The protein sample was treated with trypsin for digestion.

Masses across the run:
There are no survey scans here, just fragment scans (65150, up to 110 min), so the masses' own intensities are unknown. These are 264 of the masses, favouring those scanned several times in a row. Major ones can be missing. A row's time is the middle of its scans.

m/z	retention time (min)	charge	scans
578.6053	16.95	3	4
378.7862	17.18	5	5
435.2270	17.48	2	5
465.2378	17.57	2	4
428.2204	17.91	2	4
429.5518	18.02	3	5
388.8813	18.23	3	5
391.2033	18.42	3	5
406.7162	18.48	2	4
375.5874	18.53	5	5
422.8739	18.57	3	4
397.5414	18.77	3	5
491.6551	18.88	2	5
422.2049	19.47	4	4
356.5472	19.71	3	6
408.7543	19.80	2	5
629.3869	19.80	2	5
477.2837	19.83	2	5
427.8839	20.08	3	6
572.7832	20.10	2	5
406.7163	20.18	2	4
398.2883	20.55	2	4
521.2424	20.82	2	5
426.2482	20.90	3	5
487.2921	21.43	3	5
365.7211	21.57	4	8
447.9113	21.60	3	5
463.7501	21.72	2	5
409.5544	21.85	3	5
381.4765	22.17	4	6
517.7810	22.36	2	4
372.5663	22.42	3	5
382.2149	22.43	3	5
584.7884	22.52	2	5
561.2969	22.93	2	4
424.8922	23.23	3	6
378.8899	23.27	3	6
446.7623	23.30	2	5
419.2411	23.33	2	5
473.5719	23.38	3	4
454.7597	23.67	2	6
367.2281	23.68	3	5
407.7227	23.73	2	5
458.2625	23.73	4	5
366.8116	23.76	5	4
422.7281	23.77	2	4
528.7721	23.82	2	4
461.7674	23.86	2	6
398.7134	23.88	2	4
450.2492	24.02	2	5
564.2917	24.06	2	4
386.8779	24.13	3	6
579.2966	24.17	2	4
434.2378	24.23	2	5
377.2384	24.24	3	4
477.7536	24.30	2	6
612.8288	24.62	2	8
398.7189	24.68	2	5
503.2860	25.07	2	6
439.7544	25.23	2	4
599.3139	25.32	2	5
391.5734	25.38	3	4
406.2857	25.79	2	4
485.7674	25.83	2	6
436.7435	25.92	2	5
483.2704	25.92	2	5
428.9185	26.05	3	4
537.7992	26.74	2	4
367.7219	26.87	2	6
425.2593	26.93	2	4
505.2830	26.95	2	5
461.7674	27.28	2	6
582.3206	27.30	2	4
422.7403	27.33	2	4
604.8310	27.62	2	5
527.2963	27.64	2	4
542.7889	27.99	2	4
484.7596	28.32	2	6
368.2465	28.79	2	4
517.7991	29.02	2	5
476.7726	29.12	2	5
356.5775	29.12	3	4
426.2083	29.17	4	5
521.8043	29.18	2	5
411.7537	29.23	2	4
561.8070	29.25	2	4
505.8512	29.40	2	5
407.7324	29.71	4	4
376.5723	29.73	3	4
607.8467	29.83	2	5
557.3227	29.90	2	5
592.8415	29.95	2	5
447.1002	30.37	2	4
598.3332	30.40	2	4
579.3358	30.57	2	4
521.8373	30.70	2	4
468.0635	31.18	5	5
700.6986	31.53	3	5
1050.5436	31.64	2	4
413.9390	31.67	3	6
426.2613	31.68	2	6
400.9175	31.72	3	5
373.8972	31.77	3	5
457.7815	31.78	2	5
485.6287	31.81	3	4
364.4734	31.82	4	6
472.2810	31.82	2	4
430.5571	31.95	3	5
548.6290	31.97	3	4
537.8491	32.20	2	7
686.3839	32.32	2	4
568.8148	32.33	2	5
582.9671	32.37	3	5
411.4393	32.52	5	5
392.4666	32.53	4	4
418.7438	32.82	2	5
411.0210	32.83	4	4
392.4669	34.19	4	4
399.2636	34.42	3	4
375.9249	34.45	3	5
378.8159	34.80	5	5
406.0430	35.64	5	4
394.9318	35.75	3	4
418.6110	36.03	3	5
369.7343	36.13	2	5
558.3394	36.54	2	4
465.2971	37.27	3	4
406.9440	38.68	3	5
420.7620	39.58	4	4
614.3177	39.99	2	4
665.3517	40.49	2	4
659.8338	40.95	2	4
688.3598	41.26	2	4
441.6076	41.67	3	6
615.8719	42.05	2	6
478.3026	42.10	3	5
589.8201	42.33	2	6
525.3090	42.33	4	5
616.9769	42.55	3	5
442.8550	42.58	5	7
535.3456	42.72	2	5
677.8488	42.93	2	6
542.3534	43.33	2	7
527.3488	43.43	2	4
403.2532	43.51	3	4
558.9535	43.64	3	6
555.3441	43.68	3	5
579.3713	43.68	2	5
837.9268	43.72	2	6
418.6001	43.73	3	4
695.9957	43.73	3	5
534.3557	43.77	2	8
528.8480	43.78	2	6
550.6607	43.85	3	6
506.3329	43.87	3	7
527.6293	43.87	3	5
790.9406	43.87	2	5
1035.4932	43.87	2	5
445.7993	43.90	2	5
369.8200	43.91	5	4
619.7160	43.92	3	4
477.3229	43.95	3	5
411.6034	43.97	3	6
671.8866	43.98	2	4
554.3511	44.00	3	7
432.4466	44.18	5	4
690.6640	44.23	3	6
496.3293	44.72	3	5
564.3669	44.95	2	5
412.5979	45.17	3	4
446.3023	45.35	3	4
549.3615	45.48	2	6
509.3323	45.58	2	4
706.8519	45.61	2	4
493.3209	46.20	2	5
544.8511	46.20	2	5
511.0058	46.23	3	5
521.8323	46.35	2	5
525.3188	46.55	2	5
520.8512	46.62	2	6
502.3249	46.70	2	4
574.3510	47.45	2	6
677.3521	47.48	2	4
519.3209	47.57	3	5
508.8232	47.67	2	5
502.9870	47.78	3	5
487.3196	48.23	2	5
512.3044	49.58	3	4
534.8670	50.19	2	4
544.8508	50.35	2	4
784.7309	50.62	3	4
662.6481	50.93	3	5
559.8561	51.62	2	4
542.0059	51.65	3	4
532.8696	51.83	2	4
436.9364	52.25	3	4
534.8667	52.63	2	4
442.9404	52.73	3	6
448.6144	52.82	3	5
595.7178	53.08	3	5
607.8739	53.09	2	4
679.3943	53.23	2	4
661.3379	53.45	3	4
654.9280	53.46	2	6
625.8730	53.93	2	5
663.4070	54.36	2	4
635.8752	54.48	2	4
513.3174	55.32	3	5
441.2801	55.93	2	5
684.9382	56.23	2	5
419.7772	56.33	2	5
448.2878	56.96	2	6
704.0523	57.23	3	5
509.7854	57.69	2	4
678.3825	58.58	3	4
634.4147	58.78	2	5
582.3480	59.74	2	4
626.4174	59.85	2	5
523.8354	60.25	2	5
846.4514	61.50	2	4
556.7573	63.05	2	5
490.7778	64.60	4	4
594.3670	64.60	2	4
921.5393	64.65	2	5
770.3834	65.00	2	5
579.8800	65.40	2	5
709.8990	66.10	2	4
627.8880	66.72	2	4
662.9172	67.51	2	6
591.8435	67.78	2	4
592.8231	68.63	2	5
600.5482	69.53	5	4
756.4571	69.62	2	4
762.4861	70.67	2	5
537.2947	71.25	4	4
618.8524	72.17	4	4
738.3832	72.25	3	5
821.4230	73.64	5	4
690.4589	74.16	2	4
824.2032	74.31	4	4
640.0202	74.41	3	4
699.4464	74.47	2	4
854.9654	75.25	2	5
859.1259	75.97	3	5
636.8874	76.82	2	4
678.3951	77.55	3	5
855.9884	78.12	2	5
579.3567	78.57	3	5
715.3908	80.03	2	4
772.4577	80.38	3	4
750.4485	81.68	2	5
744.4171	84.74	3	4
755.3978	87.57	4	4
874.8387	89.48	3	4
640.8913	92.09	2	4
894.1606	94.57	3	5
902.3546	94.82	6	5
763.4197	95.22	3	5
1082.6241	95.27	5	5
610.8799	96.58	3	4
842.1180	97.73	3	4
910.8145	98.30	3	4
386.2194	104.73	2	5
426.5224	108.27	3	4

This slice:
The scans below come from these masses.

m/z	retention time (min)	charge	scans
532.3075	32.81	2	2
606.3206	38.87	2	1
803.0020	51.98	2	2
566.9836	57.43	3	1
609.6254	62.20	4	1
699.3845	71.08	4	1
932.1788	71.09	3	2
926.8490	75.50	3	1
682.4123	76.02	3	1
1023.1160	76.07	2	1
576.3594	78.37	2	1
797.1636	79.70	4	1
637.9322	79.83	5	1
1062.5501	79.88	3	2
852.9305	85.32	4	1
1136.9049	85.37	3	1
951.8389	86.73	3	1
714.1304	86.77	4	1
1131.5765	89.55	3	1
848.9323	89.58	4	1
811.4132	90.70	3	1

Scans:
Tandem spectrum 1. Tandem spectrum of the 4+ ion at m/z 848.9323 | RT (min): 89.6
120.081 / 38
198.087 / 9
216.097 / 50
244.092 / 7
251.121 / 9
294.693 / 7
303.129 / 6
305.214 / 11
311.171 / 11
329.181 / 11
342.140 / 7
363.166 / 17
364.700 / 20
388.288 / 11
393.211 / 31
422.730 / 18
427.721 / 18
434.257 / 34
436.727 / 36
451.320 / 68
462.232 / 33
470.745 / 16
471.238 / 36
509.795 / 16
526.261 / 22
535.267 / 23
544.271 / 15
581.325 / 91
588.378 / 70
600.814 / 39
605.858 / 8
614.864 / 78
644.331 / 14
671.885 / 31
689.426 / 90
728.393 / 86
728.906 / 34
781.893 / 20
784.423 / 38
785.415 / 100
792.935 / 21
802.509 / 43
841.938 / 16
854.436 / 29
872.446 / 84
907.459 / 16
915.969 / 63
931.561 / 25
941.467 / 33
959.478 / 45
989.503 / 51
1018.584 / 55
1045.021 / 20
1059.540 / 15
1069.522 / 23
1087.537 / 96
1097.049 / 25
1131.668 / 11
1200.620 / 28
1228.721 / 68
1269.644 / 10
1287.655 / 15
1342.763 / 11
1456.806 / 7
Hits: {"(+304.21)-EFFGSSQLSQFMDQNNPLSEITHK(+304.21)": 0.99}
Peak labels:
451.320  y1
588.378  y2
294.693  y2++
689.426  y3
802.509  y4
931.561  y5
1018.584  y6
509.795  y6++
1131.668  y7
1228.721  y8
614.864  y8++
1342.763  y9
671.885  y9++
1456.806  y10
728.906  y10++
792.935  y11++
915.969  y13++
989.503  y14++
1097.049  y16++
434.257  b1
581.325  b2
728.393  b3
785.415  b4
872.446  b5
959.478  b6
1087.537  b7
1200.620  b8
1287.655  b9
605.858  y8-H2O++
784.423  y11-NH3++
841.938  y12-NH3++
907.459  y13-NH3++
1045.021  y15-NH3++
854.436  b5-H2O
941.467  b6-H2O
1069.522  b7-H2O
1269.644  b9-H2O
1059.540  a7
198.087  int. SQ-H2O
216.097  int. SQ
244.092  int. DQ
303.129  int. SSQ
311.171  int. SQL-H2O
329.181  int. SQL
363.166  int. SQF
120.081  immonium F
305.214  cleaved tag

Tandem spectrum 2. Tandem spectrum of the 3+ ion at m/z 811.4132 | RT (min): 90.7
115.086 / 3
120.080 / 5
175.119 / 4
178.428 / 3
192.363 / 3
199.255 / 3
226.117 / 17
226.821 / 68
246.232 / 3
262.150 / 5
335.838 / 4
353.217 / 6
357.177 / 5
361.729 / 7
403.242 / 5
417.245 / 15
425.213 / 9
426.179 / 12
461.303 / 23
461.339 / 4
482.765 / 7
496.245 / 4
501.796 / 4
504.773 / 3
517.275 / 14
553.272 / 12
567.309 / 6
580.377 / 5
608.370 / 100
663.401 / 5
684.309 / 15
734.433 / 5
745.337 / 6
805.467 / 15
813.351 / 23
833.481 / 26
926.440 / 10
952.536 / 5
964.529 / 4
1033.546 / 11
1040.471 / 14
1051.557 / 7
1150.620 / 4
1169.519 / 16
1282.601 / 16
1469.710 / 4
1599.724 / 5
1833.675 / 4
Hits: {"(+304.21)-GVFPQMSVLENLEMGAYSR": 0.99}
Peak labels:
175.119  y1
262.150  y2
425.213  y3
496.245  y4
553.272  y5
684.309  y6
813.351  y7
926.440  y8
1040.471  y9
1169.519  y10
1282.601  y11
1599.724  y14
461.303  b2
608.370  b3
833.481  b5
964.529  b6
1051.557  b7
1150.620  b8
1033.546  b7-H2O
580.377  a3
226.117  int. PQ
357.177  int. LEN
120.080  immonium F

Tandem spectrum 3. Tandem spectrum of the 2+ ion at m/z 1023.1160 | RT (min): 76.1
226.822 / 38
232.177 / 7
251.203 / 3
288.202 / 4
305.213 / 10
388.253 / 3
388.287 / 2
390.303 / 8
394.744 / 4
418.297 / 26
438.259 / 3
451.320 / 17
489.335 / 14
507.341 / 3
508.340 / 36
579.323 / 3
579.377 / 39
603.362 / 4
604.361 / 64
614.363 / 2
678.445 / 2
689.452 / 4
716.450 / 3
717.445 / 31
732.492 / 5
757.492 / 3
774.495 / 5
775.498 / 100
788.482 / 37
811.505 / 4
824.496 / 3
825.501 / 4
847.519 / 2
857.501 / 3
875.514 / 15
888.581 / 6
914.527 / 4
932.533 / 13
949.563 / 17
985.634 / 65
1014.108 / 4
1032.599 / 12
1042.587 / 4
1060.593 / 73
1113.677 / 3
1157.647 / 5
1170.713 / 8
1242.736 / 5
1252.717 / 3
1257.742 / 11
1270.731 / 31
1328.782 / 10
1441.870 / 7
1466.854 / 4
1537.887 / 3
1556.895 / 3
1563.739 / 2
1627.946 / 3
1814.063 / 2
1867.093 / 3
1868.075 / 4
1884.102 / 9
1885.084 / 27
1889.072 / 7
Hits: {"(+304.21)-LADIASGQPLPVAGK(+304.21)": 0.99}
Peak labels:
451.320  y1
508.340  y2
579.377  y3
678.445  y4
775.498  y5
888.581  y6
985.634  y7
1170.713  y9
1257.742  y10
1328.782  y11
1441.870  y12
1556.895  y13
418.297  b1
489.335  b2
604.361  b3
717.445  b4
788.482  b5
875.514  b6
932.533  b7
1060.593  b8
1157.647  b9
1270.731  b10
1466.854  b12
1537.887  b13
857.501  b6-H2O
914.527  b7-H2O
1042.587  b8-H2O
1252.717  b10-H2O
390.303  a1
689.452  a4
847.519  a6
1032.599  a8
1242.736  a10
1014.108  precursor-H2O++
305.213  cleaved tag

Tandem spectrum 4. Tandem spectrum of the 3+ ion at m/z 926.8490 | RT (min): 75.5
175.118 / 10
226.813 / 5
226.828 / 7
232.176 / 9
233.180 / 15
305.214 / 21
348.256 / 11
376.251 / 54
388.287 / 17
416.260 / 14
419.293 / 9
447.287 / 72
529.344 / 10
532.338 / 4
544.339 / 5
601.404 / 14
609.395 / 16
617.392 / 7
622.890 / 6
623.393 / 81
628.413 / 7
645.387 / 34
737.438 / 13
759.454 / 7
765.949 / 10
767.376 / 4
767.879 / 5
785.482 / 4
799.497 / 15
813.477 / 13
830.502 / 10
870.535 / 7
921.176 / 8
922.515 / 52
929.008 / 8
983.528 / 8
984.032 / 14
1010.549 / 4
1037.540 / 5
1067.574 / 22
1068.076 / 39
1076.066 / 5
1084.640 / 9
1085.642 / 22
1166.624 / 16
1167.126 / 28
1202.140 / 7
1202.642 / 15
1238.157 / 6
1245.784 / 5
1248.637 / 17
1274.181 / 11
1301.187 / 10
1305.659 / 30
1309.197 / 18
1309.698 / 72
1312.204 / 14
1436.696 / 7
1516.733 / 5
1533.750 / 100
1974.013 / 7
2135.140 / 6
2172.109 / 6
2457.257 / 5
Hits: {"(+304.21)-AAPTPAK(+304.21)PMGPNDYMVIGLAR": 0.99}
Peak labels:
175.118  y1
416.260  y4
529.344  y5
628.413  y6
759.454  y7
922.515  y8
1037.540  y9
1248.637  y11
1305.659  y12
1436.696  y13
1533.750  y14
767.376  y14++
983.528  y15++
1067.574  y17++
1166.624  y19++
1202.140  y20++
376.251  b1
447.287  b2
544.339  b3
645.387  b4
813.477  b6
1245.784  b7
623.393  b7++
737.438  b9++
765.949  b10++
929.008  b13++
1010.549  b14++
1076.066  b15++
1516.733  y14-NH3
348.256  a1
419.293  a2
617.392  a4
785.482  a6
921.176  precursor-NH3+++
799.497  int. PTPAK(+304.21)
305.214  cleaved tag
767.879  y14++ iso1
984.032  y15++ iso1
1068.076  y17++ iso1
1167.126  y19++ iso1
1202.642  y20++ iso1

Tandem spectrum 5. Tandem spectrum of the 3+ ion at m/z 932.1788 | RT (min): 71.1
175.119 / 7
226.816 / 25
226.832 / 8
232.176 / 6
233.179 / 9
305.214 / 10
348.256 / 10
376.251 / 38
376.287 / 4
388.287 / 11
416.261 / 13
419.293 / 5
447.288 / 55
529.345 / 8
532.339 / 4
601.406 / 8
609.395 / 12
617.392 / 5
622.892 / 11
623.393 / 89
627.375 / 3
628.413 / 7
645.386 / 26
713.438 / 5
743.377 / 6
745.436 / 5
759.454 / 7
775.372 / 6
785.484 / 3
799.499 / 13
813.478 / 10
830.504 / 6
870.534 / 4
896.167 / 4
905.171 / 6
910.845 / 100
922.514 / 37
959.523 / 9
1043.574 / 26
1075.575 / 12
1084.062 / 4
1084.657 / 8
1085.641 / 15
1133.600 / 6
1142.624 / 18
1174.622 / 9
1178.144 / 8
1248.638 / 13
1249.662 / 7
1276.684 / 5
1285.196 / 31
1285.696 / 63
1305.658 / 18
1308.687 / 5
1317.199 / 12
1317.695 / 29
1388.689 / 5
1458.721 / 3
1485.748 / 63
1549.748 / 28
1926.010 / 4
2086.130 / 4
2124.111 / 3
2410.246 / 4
Compared with scan 4, this peptide measures about 15.99 Da heavier. The peaks in common include that scan's y1, y4, y5, y6, y7, y8, y11 and y12. Moved by the same mass, divided by the ion's charge: that scan's b9++ to 745.436, b15++ to 1084.062, y14 to 1549.748, y14++ to 775.372, y17++ to 1075.575.
Hits: {"(+304.21)-AAPTPAK(+304.21)PM(+15.99)GPNDYMVIGLAR": 0.99}
Peak labels:
175.119  y1
416.261  y4
529.345  y5
628.413  y6
759.454  y7
922.514  y8
1248.638  y11
1305.658  y12
1549.748  y14
775.372  y14++
1075.575  y17++
1174.622  y19++
376.251  b1
447.288  b2
645.386  b4
813.478  b6
623.393  b7++
745.436  b9++
1084.062  b15++
1133.600  b16++
1388.689  y13-CH4SO
1485.748  y14-CH4SO
743.377  y14-CH4SO++
2086.130  y17-CH4SO
1043.574  y17-CH4SO++
1142.624  y19-CH4SO++
627.375  b4-H2O
348.256  a1
419.293  a2
617.392  a4
785.484  a6
910.845  precursor-CH4SO+++
799.499  int. PTPAK(+304.21)
305.214  cleaved tag

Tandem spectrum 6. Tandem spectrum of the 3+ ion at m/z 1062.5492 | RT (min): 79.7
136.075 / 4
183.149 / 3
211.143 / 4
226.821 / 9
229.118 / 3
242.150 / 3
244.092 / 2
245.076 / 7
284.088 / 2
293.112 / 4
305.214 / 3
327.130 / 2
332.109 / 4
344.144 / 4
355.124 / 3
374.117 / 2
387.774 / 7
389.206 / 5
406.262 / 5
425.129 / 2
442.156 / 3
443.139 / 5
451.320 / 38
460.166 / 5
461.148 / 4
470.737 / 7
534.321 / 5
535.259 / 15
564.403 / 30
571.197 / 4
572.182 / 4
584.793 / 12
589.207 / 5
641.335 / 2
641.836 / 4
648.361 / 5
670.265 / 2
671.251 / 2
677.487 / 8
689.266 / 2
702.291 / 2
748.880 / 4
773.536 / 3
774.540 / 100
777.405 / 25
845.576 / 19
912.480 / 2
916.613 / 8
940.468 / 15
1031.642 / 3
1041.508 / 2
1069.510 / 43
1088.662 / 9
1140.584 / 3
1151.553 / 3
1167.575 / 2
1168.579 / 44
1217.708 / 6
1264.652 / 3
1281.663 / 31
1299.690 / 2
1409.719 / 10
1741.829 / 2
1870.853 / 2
Hits: {"(+304.21)-TQNEYEVIQSEDEVEGDAAPLLK(+304.21)": 0.99}
Peak labels:
451.320  y1
564.403  y2
677.487  y3
774.540  y4
387.774  y4++
845.576  y5
916.613  y6
1031.642  y7
1088.662  y8
1217.708  y9
406.262  b1
534.321  b2
648.361  b3
777.405  b4
940.468  b5
1069.510  b6
1168.579  b7
1281.663  b8
1409.719  b9
1151.553  b7-NH3
1140.584  a7
183.149  int. PL-CO
211.143  int. PL
229.118  int. EV
242.150  int. IQ
244.092  int. NE
245.076  int. ED
293.112  int. EY
332.109  int. SED
344.144  int. DEV
374.117  int. EDE
460.166  int. QSED
461.148  int. SEDE
136.075  immonium Y
305.214  cleaved tag

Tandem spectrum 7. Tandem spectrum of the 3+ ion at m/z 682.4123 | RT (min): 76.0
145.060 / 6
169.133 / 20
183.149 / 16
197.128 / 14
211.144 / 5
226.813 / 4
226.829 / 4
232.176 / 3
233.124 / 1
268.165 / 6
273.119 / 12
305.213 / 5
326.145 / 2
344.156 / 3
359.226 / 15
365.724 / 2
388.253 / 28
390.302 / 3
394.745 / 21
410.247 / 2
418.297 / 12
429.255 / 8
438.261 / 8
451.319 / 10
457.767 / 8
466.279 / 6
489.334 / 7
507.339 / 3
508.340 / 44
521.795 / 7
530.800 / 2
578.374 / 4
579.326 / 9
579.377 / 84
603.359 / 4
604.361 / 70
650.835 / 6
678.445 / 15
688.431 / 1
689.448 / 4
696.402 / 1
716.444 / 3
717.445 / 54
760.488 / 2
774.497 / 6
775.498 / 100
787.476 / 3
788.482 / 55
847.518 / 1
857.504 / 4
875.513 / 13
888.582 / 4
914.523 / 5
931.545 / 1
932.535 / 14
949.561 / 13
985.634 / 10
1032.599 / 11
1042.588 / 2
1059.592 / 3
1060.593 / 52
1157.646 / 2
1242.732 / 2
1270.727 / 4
Same neutral mass as scan 3, at another charge and at about the same time. The peaks in common include that scan's b10, y1, y2, y3, y4, y5, y6 and y7.
Hits: {"(+304.21)-LADIASGQPLPVAGK(+304.21)": 0.99}
Peak labels:
451.319  y1
508.340  y2
579.377  y3
678.445  y4
775.498  y5
388.253  y5++
888.582  y6
985.634  y7
418.297  b1
489.334  b2
604.361  b3
717.445  b4
788.482  b5
875.513  b6
932.535  b7
1060.593  b8
1157.646  b9
1270.727  b10
857.504  b6-H2O
914.523  b7-H2O
1042.588  b8-H2O
390.302  a1
689.448  a4
760.488  a5
847.518  a6
1032.599  a8
1242.732  a10
145.060  int. SG
169.133  int. PV-CO
183.149  int. PL-CO
197.128  int. PV
211.144  int. PL
268.165  int. PVA
273.119  int. SGQ
344.156  int. ASGQ
305.213  cleaved tag

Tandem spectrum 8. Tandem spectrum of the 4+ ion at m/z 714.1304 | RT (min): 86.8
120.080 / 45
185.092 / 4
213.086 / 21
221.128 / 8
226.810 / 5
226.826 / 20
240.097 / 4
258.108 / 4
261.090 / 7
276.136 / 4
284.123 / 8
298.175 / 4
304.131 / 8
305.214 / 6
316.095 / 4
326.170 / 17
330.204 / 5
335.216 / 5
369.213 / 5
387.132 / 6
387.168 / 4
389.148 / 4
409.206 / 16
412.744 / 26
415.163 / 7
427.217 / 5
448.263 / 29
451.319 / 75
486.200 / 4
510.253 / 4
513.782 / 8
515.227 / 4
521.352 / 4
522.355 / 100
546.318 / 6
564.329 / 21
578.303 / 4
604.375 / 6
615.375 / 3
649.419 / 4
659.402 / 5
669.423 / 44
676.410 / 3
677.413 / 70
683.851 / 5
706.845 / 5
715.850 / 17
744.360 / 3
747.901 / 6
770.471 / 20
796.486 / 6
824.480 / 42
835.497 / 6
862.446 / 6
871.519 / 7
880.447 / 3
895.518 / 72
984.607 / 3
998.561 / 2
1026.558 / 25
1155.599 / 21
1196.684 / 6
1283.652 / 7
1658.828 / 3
Hits: {"(+304.21)-TGTLFAMEQM(+15.99)GVAPDLTTFAK(+304.21)": 0.99}
Peak labels:
451.319  y1
522.355  y2
669.423  y3
335.216  y3++
770.471  y4
871.519  y5
984.607  y6
1196.684  y8
564.329  b3
677.413  b4
824.480  b5
895.518  b6
1026.558  b7
1155.599  b8
1283.652  b9
546.318  b3-H2O
659.402  b4-H2O
649.419  a4
796.486  a5
998.561  a7
185.092  int. PD-CO
213.086  int. PD
240.097  int. EQ-H2O
258.108  int. EQ
261.090  int. ME
284.123  int. APD
304.131  int. M(+15.99)GV
326.170  int. PDL
389.148  int. MEQ
427.217  int. PDLT
120.080  immonium F
305.214  cleaved tag

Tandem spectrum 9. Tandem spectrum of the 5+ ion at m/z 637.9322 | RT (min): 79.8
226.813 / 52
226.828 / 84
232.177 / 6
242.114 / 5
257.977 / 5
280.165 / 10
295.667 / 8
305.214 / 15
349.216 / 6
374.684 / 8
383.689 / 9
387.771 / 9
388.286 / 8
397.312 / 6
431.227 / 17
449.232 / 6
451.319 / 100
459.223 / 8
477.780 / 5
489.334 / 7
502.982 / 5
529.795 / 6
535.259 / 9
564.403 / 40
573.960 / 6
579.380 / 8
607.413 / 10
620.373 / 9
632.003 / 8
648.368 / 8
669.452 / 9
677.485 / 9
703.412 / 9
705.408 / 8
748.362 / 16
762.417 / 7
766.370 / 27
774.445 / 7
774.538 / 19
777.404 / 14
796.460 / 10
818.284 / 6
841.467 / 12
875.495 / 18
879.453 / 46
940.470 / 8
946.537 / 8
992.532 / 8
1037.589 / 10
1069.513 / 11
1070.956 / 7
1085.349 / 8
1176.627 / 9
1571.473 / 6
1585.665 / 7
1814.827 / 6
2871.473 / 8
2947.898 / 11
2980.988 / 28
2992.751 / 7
The same neutral mass as scan 6, in a different charge state and at about the same time. The peaks in common include that scan's b4, b5, b6, y1, y2, y3, y4 and y4++.
Hits: {"(+304.21)-TQNEYEVIQSEDEVEGDAAPLLK(+304.21)": 0.90}
Peak labels:
451.319  y1
564.403  y2
677.485  y3
774.538  y4
387.771  y4++
648.368  b3
777.404  b4
940.470  b5
1069.513  b6
620.373  a3
305.214  cleaved tag

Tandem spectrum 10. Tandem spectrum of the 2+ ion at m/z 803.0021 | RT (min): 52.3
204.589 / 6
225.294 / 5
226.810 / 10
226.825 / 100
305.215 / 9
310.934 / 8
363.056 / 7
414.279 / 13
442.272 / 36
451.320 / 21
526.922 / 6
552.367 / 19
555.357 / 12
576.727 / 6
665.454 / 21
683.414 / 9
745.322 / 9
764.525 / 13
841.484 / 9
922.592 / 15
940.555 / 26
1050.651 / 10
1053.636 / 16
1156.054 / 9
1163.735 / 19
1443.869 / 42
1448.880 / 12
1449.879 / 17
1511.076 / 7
Hits: {"(+304.21)-HLGASAVITK(+304.21)": 0.99}
Peak labels:
451.320  y1
552.367  y2
665.454  y3
764.525  y4
922.592  y6
1050.651  y8
1163.735  y9
442.272  b1
555.357  b2
683.414  b4
841.484  b6
940.555  b7
1053.636  b8
414.279  a1
305.215  cleaved tag

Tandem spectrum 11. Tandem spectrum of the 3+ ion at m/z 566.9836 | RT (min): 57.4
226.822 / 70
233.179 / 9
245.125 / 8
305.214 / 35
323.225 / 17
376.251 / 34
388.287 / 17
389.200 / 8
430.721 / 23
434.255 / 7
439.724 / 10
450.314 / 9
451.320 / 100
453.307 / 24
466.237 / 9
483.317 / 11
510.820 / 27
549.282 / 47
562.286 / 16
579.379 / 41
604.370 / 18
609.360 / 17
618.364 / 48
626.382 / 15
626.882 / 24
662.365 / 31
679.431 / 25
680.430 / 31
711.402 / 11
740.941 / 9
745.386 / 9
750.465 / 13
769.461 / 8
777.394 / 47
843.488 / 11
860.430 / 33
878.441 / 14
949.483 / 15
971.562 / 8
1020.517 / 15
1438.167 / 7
Hits: {"(+304.21)-EDIDTAAIDK(+304.21)": 0.99}
Peak labels:
451.320  y1
679.431  y3
750.465  y4
434.255  b1
549.282  b2
662.365  b3
777.394  b4
878.441  b5
949.483  b6
1020.517  b7
860.430  b5-H2O
305.214  cleaved tag

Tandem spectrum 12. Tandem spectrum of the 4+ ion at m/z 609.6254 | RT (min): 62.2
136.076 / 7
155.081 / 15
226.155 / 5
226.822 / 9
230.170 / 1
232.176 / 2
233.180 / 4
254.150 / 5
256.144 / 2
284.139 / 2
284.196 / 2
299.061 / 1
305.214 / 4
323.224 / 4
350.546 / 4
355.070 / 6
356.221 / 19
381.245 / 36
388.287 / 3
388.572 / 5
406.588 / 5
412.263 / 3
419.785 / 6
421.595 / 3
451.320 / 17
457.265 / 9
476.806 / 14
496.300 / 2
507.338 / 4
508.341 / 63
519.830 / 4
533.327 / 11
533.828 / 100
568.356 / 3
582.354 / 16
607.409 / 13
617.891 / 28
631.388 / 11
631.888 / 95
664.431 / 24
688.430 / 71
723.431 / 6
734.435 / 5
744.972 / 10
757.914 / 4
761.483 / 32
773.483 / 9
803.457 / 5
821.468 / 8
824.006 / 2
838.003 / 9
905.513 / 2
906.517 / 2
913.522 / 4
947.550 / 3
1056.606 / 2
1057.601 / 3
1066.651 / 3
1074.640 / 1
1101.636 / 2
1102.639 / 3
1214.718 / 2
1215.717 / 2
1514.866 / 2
Hits: {"(+304.21)-TK(+304.21)NNPVLIGEPGVGK(+304.21)": 0.99}
Peak labels:
451.320  y1
508.341  y2
607.409  y3
664.431  y4
761.483  y5
381.245  y5++
947.550  y7
419.785  b2++
476.806  b3++
1066.651  b4
533.828  b4++
582.354  b5++
631.888  b6++
688.430  b7++
744.972  b8++
773.483  b9++
838.003  b10++
155.081  int. PG
254.150  int. PGV
284.196  int. LIG
305.214  cleaved tag

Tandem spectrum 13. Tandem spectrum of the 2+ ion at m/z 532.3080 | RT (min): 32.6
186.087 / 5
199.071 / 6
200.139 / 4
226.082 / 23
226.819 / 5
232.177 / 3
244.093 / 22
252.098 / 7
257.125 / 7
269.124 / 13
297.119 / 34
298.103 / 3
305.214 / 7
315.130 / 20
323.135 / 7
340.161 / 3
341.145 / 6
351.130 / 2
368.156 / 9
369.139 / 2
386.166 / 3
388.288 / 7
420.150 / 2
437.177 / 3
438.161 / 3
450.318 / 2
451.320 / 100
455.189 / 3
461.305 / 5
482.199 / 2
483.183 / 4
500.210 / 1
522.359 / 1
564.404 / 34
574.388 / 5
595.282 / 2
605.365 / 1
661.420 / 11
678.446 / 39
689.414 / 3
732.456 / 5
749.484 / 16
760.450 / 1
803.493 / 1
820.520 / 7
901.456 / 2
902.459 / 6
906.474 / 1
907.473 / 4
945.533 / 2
Hits: {"ENAANIK(+304.21)": 0.99}
Peak labels:
451.320  y1
564.404  y2
678.446  y3
749.484  y4
820.520  y5
244.093  b2
315.130  b3
386.166  b4
500.210  b5
661.420  y3-NH3
732.456  y4-NH3
803.493  y5-NH3
226.082  b2-H2O
297.119  b3-H2O
298.103  b3-NH3
368.156  b4-H2O
369.139  b4-NH3
482.199  b5-H2O
483.183  b5-NH3
595.282  b6-H2O
186.087  int. NA
257.125  int. NAA
305.214  cleaved tag

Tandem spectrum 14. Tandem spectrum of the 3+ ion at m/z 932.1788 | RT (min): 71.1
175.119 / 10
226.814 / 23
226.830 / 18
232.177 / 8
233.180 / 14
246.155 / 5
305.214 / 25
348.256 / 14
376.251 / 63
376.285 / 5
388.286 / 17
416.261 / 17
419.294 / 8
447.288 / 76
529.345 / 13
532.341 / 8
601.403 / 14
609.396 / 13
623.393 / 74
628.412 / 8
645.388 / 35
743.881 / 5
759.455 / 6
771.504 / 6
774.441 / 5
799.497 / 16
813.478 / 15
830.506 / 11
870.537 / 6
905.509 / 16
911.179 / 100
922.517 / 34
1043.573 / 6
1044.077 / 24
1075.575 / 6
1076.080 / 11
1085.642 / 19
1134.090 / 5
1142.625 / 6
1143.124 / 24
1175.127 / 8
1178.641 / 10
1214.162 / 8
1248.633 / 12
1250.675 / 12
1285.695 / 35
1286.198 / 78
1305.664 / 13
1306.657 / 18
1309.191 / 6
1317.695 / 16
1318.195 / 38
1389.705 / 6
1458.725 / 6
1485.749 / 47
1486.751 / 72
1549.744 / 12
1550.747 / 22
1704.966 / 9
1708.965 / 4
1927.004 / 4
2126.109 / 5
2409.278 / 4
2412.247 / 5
The same precursor as scan 5 and at about the same time. Shared peaks include that scan's y5, y6, y7, y8, y11, y12, y14 and y17++.
Hits: {"(+304.21)-AAPTPAK(+304.21)PM(+15.99)GPNDYMVIGLAR": 0.99}
Peak labels:
175.119  y1
246.155  y2
416.261  y4
529.345  y5
628.412  y6
759.455  y7
922.517  y8
1248.633  y11
1305.664  y12
1549.744  y14
1075.575  y17++
376.251  b1
447.288  b2
645.388  b4
813.478  b6
623.393  b7++
1485.749  y14-CH4SO
1043.573  y17-CH4SO++
348.256  a1
419.294  a2
799.497  int. PTPAK(+304.21)
305.214  cleaved tag
1076.080  y17++ iso1
1306.657  y12 iso1
1486.751  y14-CH4SO iso1
1550.747  y14 iso1

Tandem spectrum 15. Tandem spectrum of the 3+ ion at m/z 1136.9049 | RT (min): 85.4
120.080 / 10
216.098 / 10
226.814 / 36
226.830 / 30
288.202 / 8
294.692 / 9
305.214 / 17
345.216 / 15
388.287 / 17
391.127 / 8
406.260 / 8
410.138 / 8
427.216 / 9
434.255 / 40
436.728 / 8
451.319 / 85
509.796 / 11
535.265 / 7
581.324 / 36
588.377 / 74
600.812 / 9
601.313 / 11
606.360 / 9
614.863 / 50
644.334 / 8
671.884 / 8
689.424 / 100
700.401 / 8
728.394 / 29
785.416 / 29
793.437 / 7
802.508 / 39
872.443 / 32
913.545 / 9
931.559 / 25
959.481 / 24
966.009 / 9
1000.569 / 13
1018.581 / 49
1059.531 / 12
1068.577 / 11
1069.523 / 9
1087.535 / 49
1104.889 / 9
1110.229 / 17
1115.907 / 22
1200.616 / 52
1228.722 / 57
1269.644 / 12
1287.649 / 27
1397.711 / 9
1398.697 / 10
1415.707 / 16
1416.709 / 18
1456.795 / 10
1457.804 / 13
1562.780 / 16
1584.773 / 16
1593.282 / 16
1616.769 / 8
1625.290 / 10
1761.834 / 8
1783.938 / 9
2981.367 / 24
Against scan 1, the neutral mass is about 15.99 Da heavier. The peaks in common include that scan's y4, y5, y6, y6++, y8, y8++, y9++ and y10.
Hits: {"(+304.21)-EFFGSSQLSQFM(+15.99)DQNNPLSEITHK(+304.21)": 0.99}
Peak labels:
451.319  y1
588.377  y2
294.692  y2++
689.424  y3
345.216  y3++
802.508  y4
931.559  y5
1018.581  y6
509.796  y6++
1228.722  y8
614.863  y8++
671.884  y9++
1456.795  y10
434.255  b1
581.324  b2
728.394  b3
785.416  b4
872.443  b5
959.481  b6
1087.535  b7
1200.616  b8
1287.649  b9
1415.707  b10
1562.780  b11
913.545  y5-H2O
1000.569  y6-H2O
1069.523  b7-H2O
1269.644  b9-H2O
406.260  a1
700.401  a3
216.098  int. SQ
391.127  int. M(+15.99)DQ
410.138  int. FM(+15.99)D
427.216  int. PLSE
120.080  immonium F
305.214  cleaved tag
1416.709  b10 iso1
1457.804  y10 iso1

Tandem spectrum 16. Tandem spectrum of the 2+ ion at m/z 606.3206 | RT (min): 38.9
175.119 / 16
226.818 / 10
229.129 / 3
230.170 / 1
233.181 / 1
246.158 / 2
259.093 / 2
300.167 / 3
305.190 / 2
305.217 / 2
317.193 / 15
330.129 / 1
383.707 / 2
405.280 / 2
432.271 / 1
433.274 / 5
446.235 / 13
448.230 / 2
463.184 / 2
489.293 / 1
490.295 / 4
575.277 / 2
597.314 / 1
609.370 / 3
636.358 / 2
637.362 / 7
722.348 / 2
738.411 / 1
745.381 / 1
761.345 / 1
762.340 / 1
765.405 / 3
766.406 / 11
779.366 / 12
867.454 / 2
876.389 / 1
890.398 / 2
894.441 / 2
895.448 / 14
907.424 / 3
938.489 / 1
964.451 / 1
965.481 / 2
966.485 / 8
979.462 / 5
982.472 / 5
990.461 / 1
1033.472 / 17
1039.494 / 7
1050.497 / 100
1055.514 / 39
Hits: {"(+304.21)-QGFEEAAR": 0.99}
Peak labels:
175.119  y1
246.158  y2
317.193  y3
446.235  y4
575.277  y5
722.348  y6
779.366  y7
433.274  b1
490.295  b2
637.362  b3
766.406  b4
895.448  b5
966.485  b6
229.129  y2-NH3
300.167  y3-NH3
762.340  y7-NH3
405.280  a1
609.370  a3
738.411  a4
867.454  a5
938.489  a6
597.314  precursor-H2O++
330.129  int. EEA
463.184  int. GFEE
305.217  cleaved tag

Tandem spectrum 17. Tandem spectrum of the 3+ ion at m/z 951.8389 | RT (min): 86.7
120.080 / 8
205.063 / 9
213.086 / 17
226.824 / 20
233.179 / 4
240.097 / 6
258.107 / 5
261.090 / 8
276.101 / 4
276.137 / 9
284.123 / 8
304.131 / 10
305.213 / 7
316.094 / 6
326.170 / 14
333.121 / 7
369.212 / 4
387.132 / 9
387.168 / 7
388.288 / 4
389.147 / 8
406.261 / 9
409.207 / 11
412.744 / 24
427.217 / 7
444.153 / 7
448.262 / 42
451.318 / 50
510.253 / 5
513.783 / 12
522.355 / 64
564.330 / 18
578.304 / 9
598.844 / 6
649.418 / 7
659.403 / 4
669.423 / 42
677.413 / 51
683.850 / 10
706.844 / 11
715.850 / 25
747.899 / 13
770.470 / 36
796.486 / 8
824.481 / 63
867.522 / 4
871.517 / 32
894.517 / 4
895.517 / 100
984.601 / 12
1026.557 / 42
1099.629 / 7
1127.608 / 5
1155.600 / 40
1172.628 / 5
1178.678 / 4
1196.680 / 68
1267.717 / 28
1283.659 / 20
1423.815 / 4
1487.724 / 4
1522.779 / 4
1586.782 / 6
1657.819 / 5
The same neutral mass as scan 8, in a different charge state and at about the same time. The peaks in common include that scan's b9, y1, y2, y3, y4, y5, y6 and y8.
Hits: {"(+304.21)-TGTLFAMEQM(+15.99)GVAPDLTTFAK(+304.21)": 0.99}
Peak labels:
451.318  y1
522.355  y2
669.423  y3
770.470  y4
871.517  y5
984.601  y6
1099.629  y7
1196.680  y8
598.844  y8++
1267.717  y9
1423.815  y11
406.261  b1
564.330  b3
677.413  b4
824.481  b5
895.517  b6
1026.557  b7
1155.600  b8
1283.659  b9
1487.724  b11
1586.782  b12
1657.819  b13
1178.678  y8-H2O
659.403  b4-H2O
1522.779  b12-CH4SO
649.418  a4
796.486  a5
867.522  a6
1127.608  a8
205.063  int. M(+15.99)G
213.086  int. PD
240.097  int. EQ-H2O
258.107  int. EQ
261.090  int. ME
276.101  int. QM(+15.99)
284.123  int. APD
304.131  int. M(+15.99)GV
326.170  int. PDL
333.121  int. QM(+15.99)G
389.147  int. MEQ
427.217  int. PDLT
120.080  immonium F
305.213  cleaved tag

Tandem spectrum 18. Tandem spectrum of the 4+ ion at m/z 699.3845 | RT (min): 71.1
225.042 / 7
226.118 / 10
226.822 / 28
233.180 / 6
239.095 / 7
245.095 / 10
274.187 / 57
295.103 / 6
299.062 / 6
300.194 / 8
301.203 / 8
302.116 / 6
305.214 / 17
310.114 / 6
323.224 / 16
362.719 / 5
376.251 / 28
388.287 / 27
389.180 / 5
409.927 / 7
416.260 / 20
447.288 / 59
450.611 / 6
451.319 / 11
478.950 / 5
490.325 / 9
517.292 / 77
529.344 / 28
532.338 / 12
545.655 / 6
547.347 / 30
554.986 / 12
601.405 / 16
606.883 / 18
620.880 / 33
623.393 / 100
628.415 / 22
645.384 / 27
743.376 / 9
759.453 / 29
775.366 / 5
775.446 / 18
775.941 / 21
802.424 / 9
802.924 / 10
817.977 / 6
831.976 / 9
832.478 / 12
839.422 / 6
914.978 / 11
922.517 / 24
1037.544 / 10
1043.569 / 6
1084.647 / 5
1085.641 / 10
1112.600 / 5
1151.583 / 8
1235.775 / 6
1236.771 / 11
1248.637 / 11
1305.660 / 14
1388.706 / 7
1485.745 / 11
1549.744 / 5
Same neutral mass as scan 5, at another charge and at about the same time. The peaks in common include that scan's y4, y5, y6, y7, y8, y11, y12 and y14.
Hits: {"(+304.21)-AAPTPAK(+304.21)PM(+15.99)GPNDYMVIGLAR": 0.99}
Peak labels:
416.260  y4
529.344  y5
628.415  y6
759.453  y7
922.517  y8
1037.544  y9
1151.583  y10
1248.637  y11
1305.660  y12
1549.744  y14
376.251  b1
447.288  b2
645.384  b4
623.393  b7++
1485.745  y14-CH4SO
302.116  int. PM(+15.99)G
305.214  cleaved tag

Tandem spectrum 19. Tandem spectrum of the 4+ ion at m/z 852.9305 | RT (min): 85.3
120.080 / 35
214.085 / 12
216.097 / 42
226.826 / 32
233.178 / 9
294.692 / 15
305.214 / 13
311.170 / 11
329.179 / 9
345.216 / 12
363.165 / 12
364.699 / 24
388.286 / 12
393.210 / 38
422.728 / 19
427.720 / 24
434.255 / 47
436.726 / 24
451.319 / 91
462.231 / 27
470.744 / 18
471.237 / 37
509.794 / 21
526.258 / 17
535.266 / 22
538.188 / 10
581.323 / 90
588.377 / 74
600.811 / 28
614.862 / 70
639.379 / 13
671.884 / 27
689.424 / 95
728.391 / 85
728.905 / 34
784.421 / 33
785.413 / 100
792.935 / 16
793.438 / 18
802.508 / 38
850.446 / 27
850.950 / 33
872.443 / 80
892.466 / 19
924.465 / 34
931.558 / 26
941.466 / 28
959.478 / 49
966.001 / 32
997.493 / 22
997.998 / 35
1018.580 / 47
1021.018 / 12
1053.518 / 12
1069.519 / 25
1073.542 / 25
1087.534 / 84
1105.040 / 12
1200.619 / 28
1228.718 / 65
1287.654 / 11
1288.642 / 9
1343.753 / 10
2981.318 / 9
Same neutral mass as scan 15, at another charge and at about the same time. The peaks in common include scan 15's y3++, y4, y5, y6, y6++, y8, y8++ and y9++.
Hits: {"(+304.21)-EFFGSSQLSQFM(+15.99)DQNNPLSEITHK(+304.21)": 0.99}
Peak labels:
451.319  y1
588.377  y2
294.692  y2++
689.424  y3
345.216  y3++
802.508  y4
931.558  y5
1018.580  y6
509.794  y6++
1228.718  y8
614.862  y8++
671.884  y9++
728.905  y10++
792.935  y11++
850.446  y12++
997.493  y14++
1105.040  y16++
434.255  b1
581.323  b2
728.391  b3
785.413  b4
872.443  b5
959.478  b6
1087.534  b7
1200.619  b8
1287.654  b9
784.421  y11-NH3++
941.466  b6-H2O
1069.519  b7-H2O
216.097  int. SQ
311.170  int. SQL-H2O
329.179  int. SQL
363.165  int. SQF
120.080  immonium F
305.214  cleaved tag
793.438  y11++ iso1
850.950  y12++ iso1
997.998  y14++ iso1

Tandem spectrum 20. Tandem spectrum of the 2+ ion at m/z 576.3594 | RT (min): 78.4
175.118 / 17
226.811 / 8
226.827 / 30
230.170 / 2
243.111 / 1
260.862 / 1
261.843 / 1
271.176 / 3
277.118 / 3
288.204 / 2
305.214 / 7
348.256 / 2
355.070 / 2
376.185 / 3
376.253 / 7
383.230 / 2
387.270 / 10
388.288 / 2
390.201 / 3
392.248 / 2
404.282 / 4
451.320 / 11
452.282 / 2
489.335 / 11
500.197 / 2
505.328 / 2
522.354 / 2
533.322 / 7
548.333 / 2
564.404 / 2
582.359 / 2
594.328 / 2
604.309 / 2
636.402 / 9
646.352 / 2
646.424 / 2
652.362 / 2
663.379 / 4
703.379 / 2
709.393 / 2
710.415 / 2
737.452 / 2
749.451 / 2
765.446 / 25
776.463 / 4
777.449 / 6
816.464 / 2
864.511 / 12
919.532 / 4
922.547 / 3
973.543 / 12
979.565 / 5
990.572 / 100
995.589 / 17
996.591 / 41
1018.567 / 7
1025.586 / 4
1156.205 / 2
Hits: {"(+304.21)-AIFEVIR": 0.98}
Peak labels:
175.118  y1
288.204  y2
387.270  y3
663.379  y5
776.463  y6
376.253  b1
489.335  b2
636.402  b3
765.446  b4
864.511  b5
271.176  y2-NH3
646.352  y5-NH3
348.256  a1
737.452  a4
376.185  int. FEV
390.201  int. IFE
305.214  cleaved tag

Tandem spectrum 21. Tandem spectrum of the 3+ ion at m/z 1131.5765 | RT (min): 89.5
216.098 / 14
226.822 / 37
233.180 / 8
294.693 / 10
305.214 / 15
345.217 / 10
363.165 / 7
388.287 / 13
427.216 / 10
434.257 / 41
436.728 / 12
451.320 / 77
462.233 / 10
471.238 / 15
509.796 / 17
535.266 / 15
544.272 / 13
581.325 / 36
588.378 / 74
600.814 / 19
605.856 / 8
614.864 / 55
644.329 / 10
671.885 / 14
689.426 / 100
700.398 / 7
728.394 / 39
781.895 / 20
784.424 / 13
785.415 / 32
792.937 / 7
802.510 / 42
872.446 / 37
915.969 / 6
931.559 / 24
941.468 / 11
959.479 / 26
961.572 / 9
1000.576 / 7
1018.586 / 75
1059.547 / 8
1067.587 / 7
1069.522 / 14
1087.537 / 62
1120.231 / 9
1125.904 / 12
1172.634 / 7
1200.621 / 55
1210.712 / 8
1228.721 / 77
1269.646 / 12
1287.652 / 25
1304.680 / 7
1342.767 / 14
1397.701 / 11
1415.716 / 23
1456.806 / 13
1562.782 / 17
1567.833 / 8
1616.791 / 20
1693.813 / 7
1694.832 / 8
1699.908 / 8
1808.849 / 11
Same neutral mass as scan 1, in a different charge state and at about the same time. The peaks in common include that scan's y6++, y8, y8++, y9, y9++, y10, y11++ and y13++.
Hits: {"(+304.21)-EFFGSSQLSQFMDQNNPLSEITHK(+304.21)": 0.99}
Peak labels:
451.320  y1
588.378  y2
294.693  y2++
689.426  y3
345.217  y3++
802.510  y4
931.559  y5
1018.586  y6
509.796  y6++
1228.721  y8
614.864  y8++
1342.767  y9
671.885  y9++
1456.806  y10
792.937  y11++
915.969  y13++
434.257  b1
581.325  b2
728.394  b3
785.415  b4
872.446  b5
959.479  b6
1087.537  b7
1200.621  b8
1287.652  b9
1415.716  b10
1562.782  b11
1693.813  b12
1808.849  b13
1000.576  y6-H2O
1210.712  y8-H2O
605.856  y8-H2O++
1567.833  y11-NH3
784.424  y11-NH3++
941.468  b6-H2O
1069.522  b7-H2O
1269.646  b9-H2O
1397.701  b10-H2O
700.398  a3
1059.547  a7
1172.634  a8
1125.904  precursor-NH3+++
216.098  int. SQ
363.165  int. SQF
427.216  int. PLSE
305.214  cleaved tag

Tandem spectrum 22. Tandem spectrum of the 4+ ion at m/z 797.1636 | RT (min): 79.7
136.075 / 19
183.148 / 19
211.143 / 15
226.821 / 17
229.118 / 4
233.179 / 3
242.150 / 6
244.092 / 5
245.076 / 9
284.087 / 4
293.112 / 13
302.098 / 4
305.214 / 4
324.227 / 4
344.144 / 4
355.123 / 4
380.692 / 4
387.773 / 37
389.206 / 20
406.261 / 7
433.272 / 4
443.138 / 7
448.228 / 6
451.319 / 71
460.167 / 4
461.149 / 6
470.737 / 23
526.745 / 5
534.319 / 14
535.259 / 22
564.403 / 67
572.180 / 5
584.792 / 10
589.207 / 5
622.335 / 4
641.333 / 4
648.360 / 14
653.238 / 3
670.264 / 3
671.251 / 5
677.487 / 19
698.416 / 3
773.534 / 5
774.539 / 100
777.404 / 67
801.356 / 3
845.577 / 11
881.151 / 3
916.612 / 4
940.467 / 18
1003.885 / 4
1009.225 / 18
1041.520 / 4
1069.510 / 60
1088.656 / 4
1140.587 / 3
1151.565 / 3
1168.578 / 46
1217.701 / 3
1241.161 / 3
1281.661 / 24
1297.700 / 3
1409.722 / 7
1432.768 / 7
Same neutral mass as scan 6, at another charge and at about the same time. Shared peaks include that scan's y2, y3, y4, y4++, y5, y6, y8 and y9.
Hits: {"(+304.21)-TQNEYEVIQSEDEVEGDAAPLLK(+304.21)": 0.99}
Peak labels:
451.319  y1
564.403  y2
677.487  y3
774.539  y4
387.773  y4++
845.577  y5
916.612  y6
1088.656  y8
1217.701  y9
406.261  b1
534.319  b2
648.360  b3
777.404  b4
940.467  b5
1069.510  b6
1168.578  b7
1281.661  b8
1409.722  b9
1041.520  a6
1140.587  a7
183.148  int. PL-CO
211.143  int. PL
229.118  int. EV
242.150  int. IQ
244.092  int. NE
245.076  int. ED
284.087  int. EGD-H2O
293.112  int. EY
302.098  int. EGD
324.227  int. PLL
344.144  int. DEV
460.167  int. QSED
461.149  int. SEDE
136.075  immonium Y
305.214  cleaved tag

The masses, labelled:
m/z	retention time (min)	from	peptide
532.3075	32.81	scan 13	ENAANIK(+304.21)
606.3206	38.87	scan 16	(+304.21)-QGFEEAAR
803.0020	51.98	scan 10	(+304.21)-HLGASAVITK(+304.21)
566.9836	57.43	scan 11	(+304.21)-EDIDTAAIDK(+304.21)
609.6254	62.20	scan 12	(+304.21)-TK(+304.21)NNPVLIGEPGVGK(+304.21)
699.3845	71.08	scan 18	(+304.21)-AAPTPAK(+304.21)PM(+15.99)GPNDYMVIGLAR
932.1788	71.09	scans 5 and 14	(+304.21)-AAPTPAK(+304.21)PM(+15.99)GPNDYMVIGLAR
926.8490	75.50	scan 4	(+304.21)-AAPTPAK(+304.21)PMGPNDYMVIGLAR
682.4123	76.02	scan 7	(+304.21)-LADIASGQPLPVAGK(+304.21)
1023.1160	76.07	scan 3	(+304.21)-LADIASGQPLPVAGK(+304.21)
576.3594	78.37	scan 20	(+304.21)-AIFEVIR
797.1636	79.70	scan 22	(+304.21)-TQNEYEVIQSEDEVEGDAAPLLK(+304.21)
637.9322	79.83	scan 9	(+304.21)-TQNEYEVIQSEDEVEGDAAPLLK(+304.21)
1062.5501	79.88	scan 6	(+304.21)-TQNEYEVIQSEDEVEGDAAPLLK(+304.21)
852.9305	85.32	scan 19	(+304.21)-EFFGSSQLSQFM(+15.99)DQNNPLSEITHK(+304.21)
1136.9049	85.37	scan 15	(+304.21)-EFFGSSQLSQFM(+15.99)DQNNPLSEITHK(+304.21)
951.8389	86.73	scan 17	(+304.21)-TGTLFAMEQM(+15.99)GVAPDLTTFAK(+304.21)
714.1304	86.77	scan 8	(+304.21)-TGTLFAMEQM(+15.99)GVAPDLTTFAK(+304.21)
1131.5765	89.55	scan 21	(+304.21)-EFFGSSQLSQFMDQNNPLSEITHK(+304.21)
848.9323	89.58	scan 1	(+304.21)-EFFGSSQLSQFMDQNNPLSEITHK(+304.21)
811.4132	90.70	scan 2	(+304.21)-GVFPQMSVLENLEMGAYSR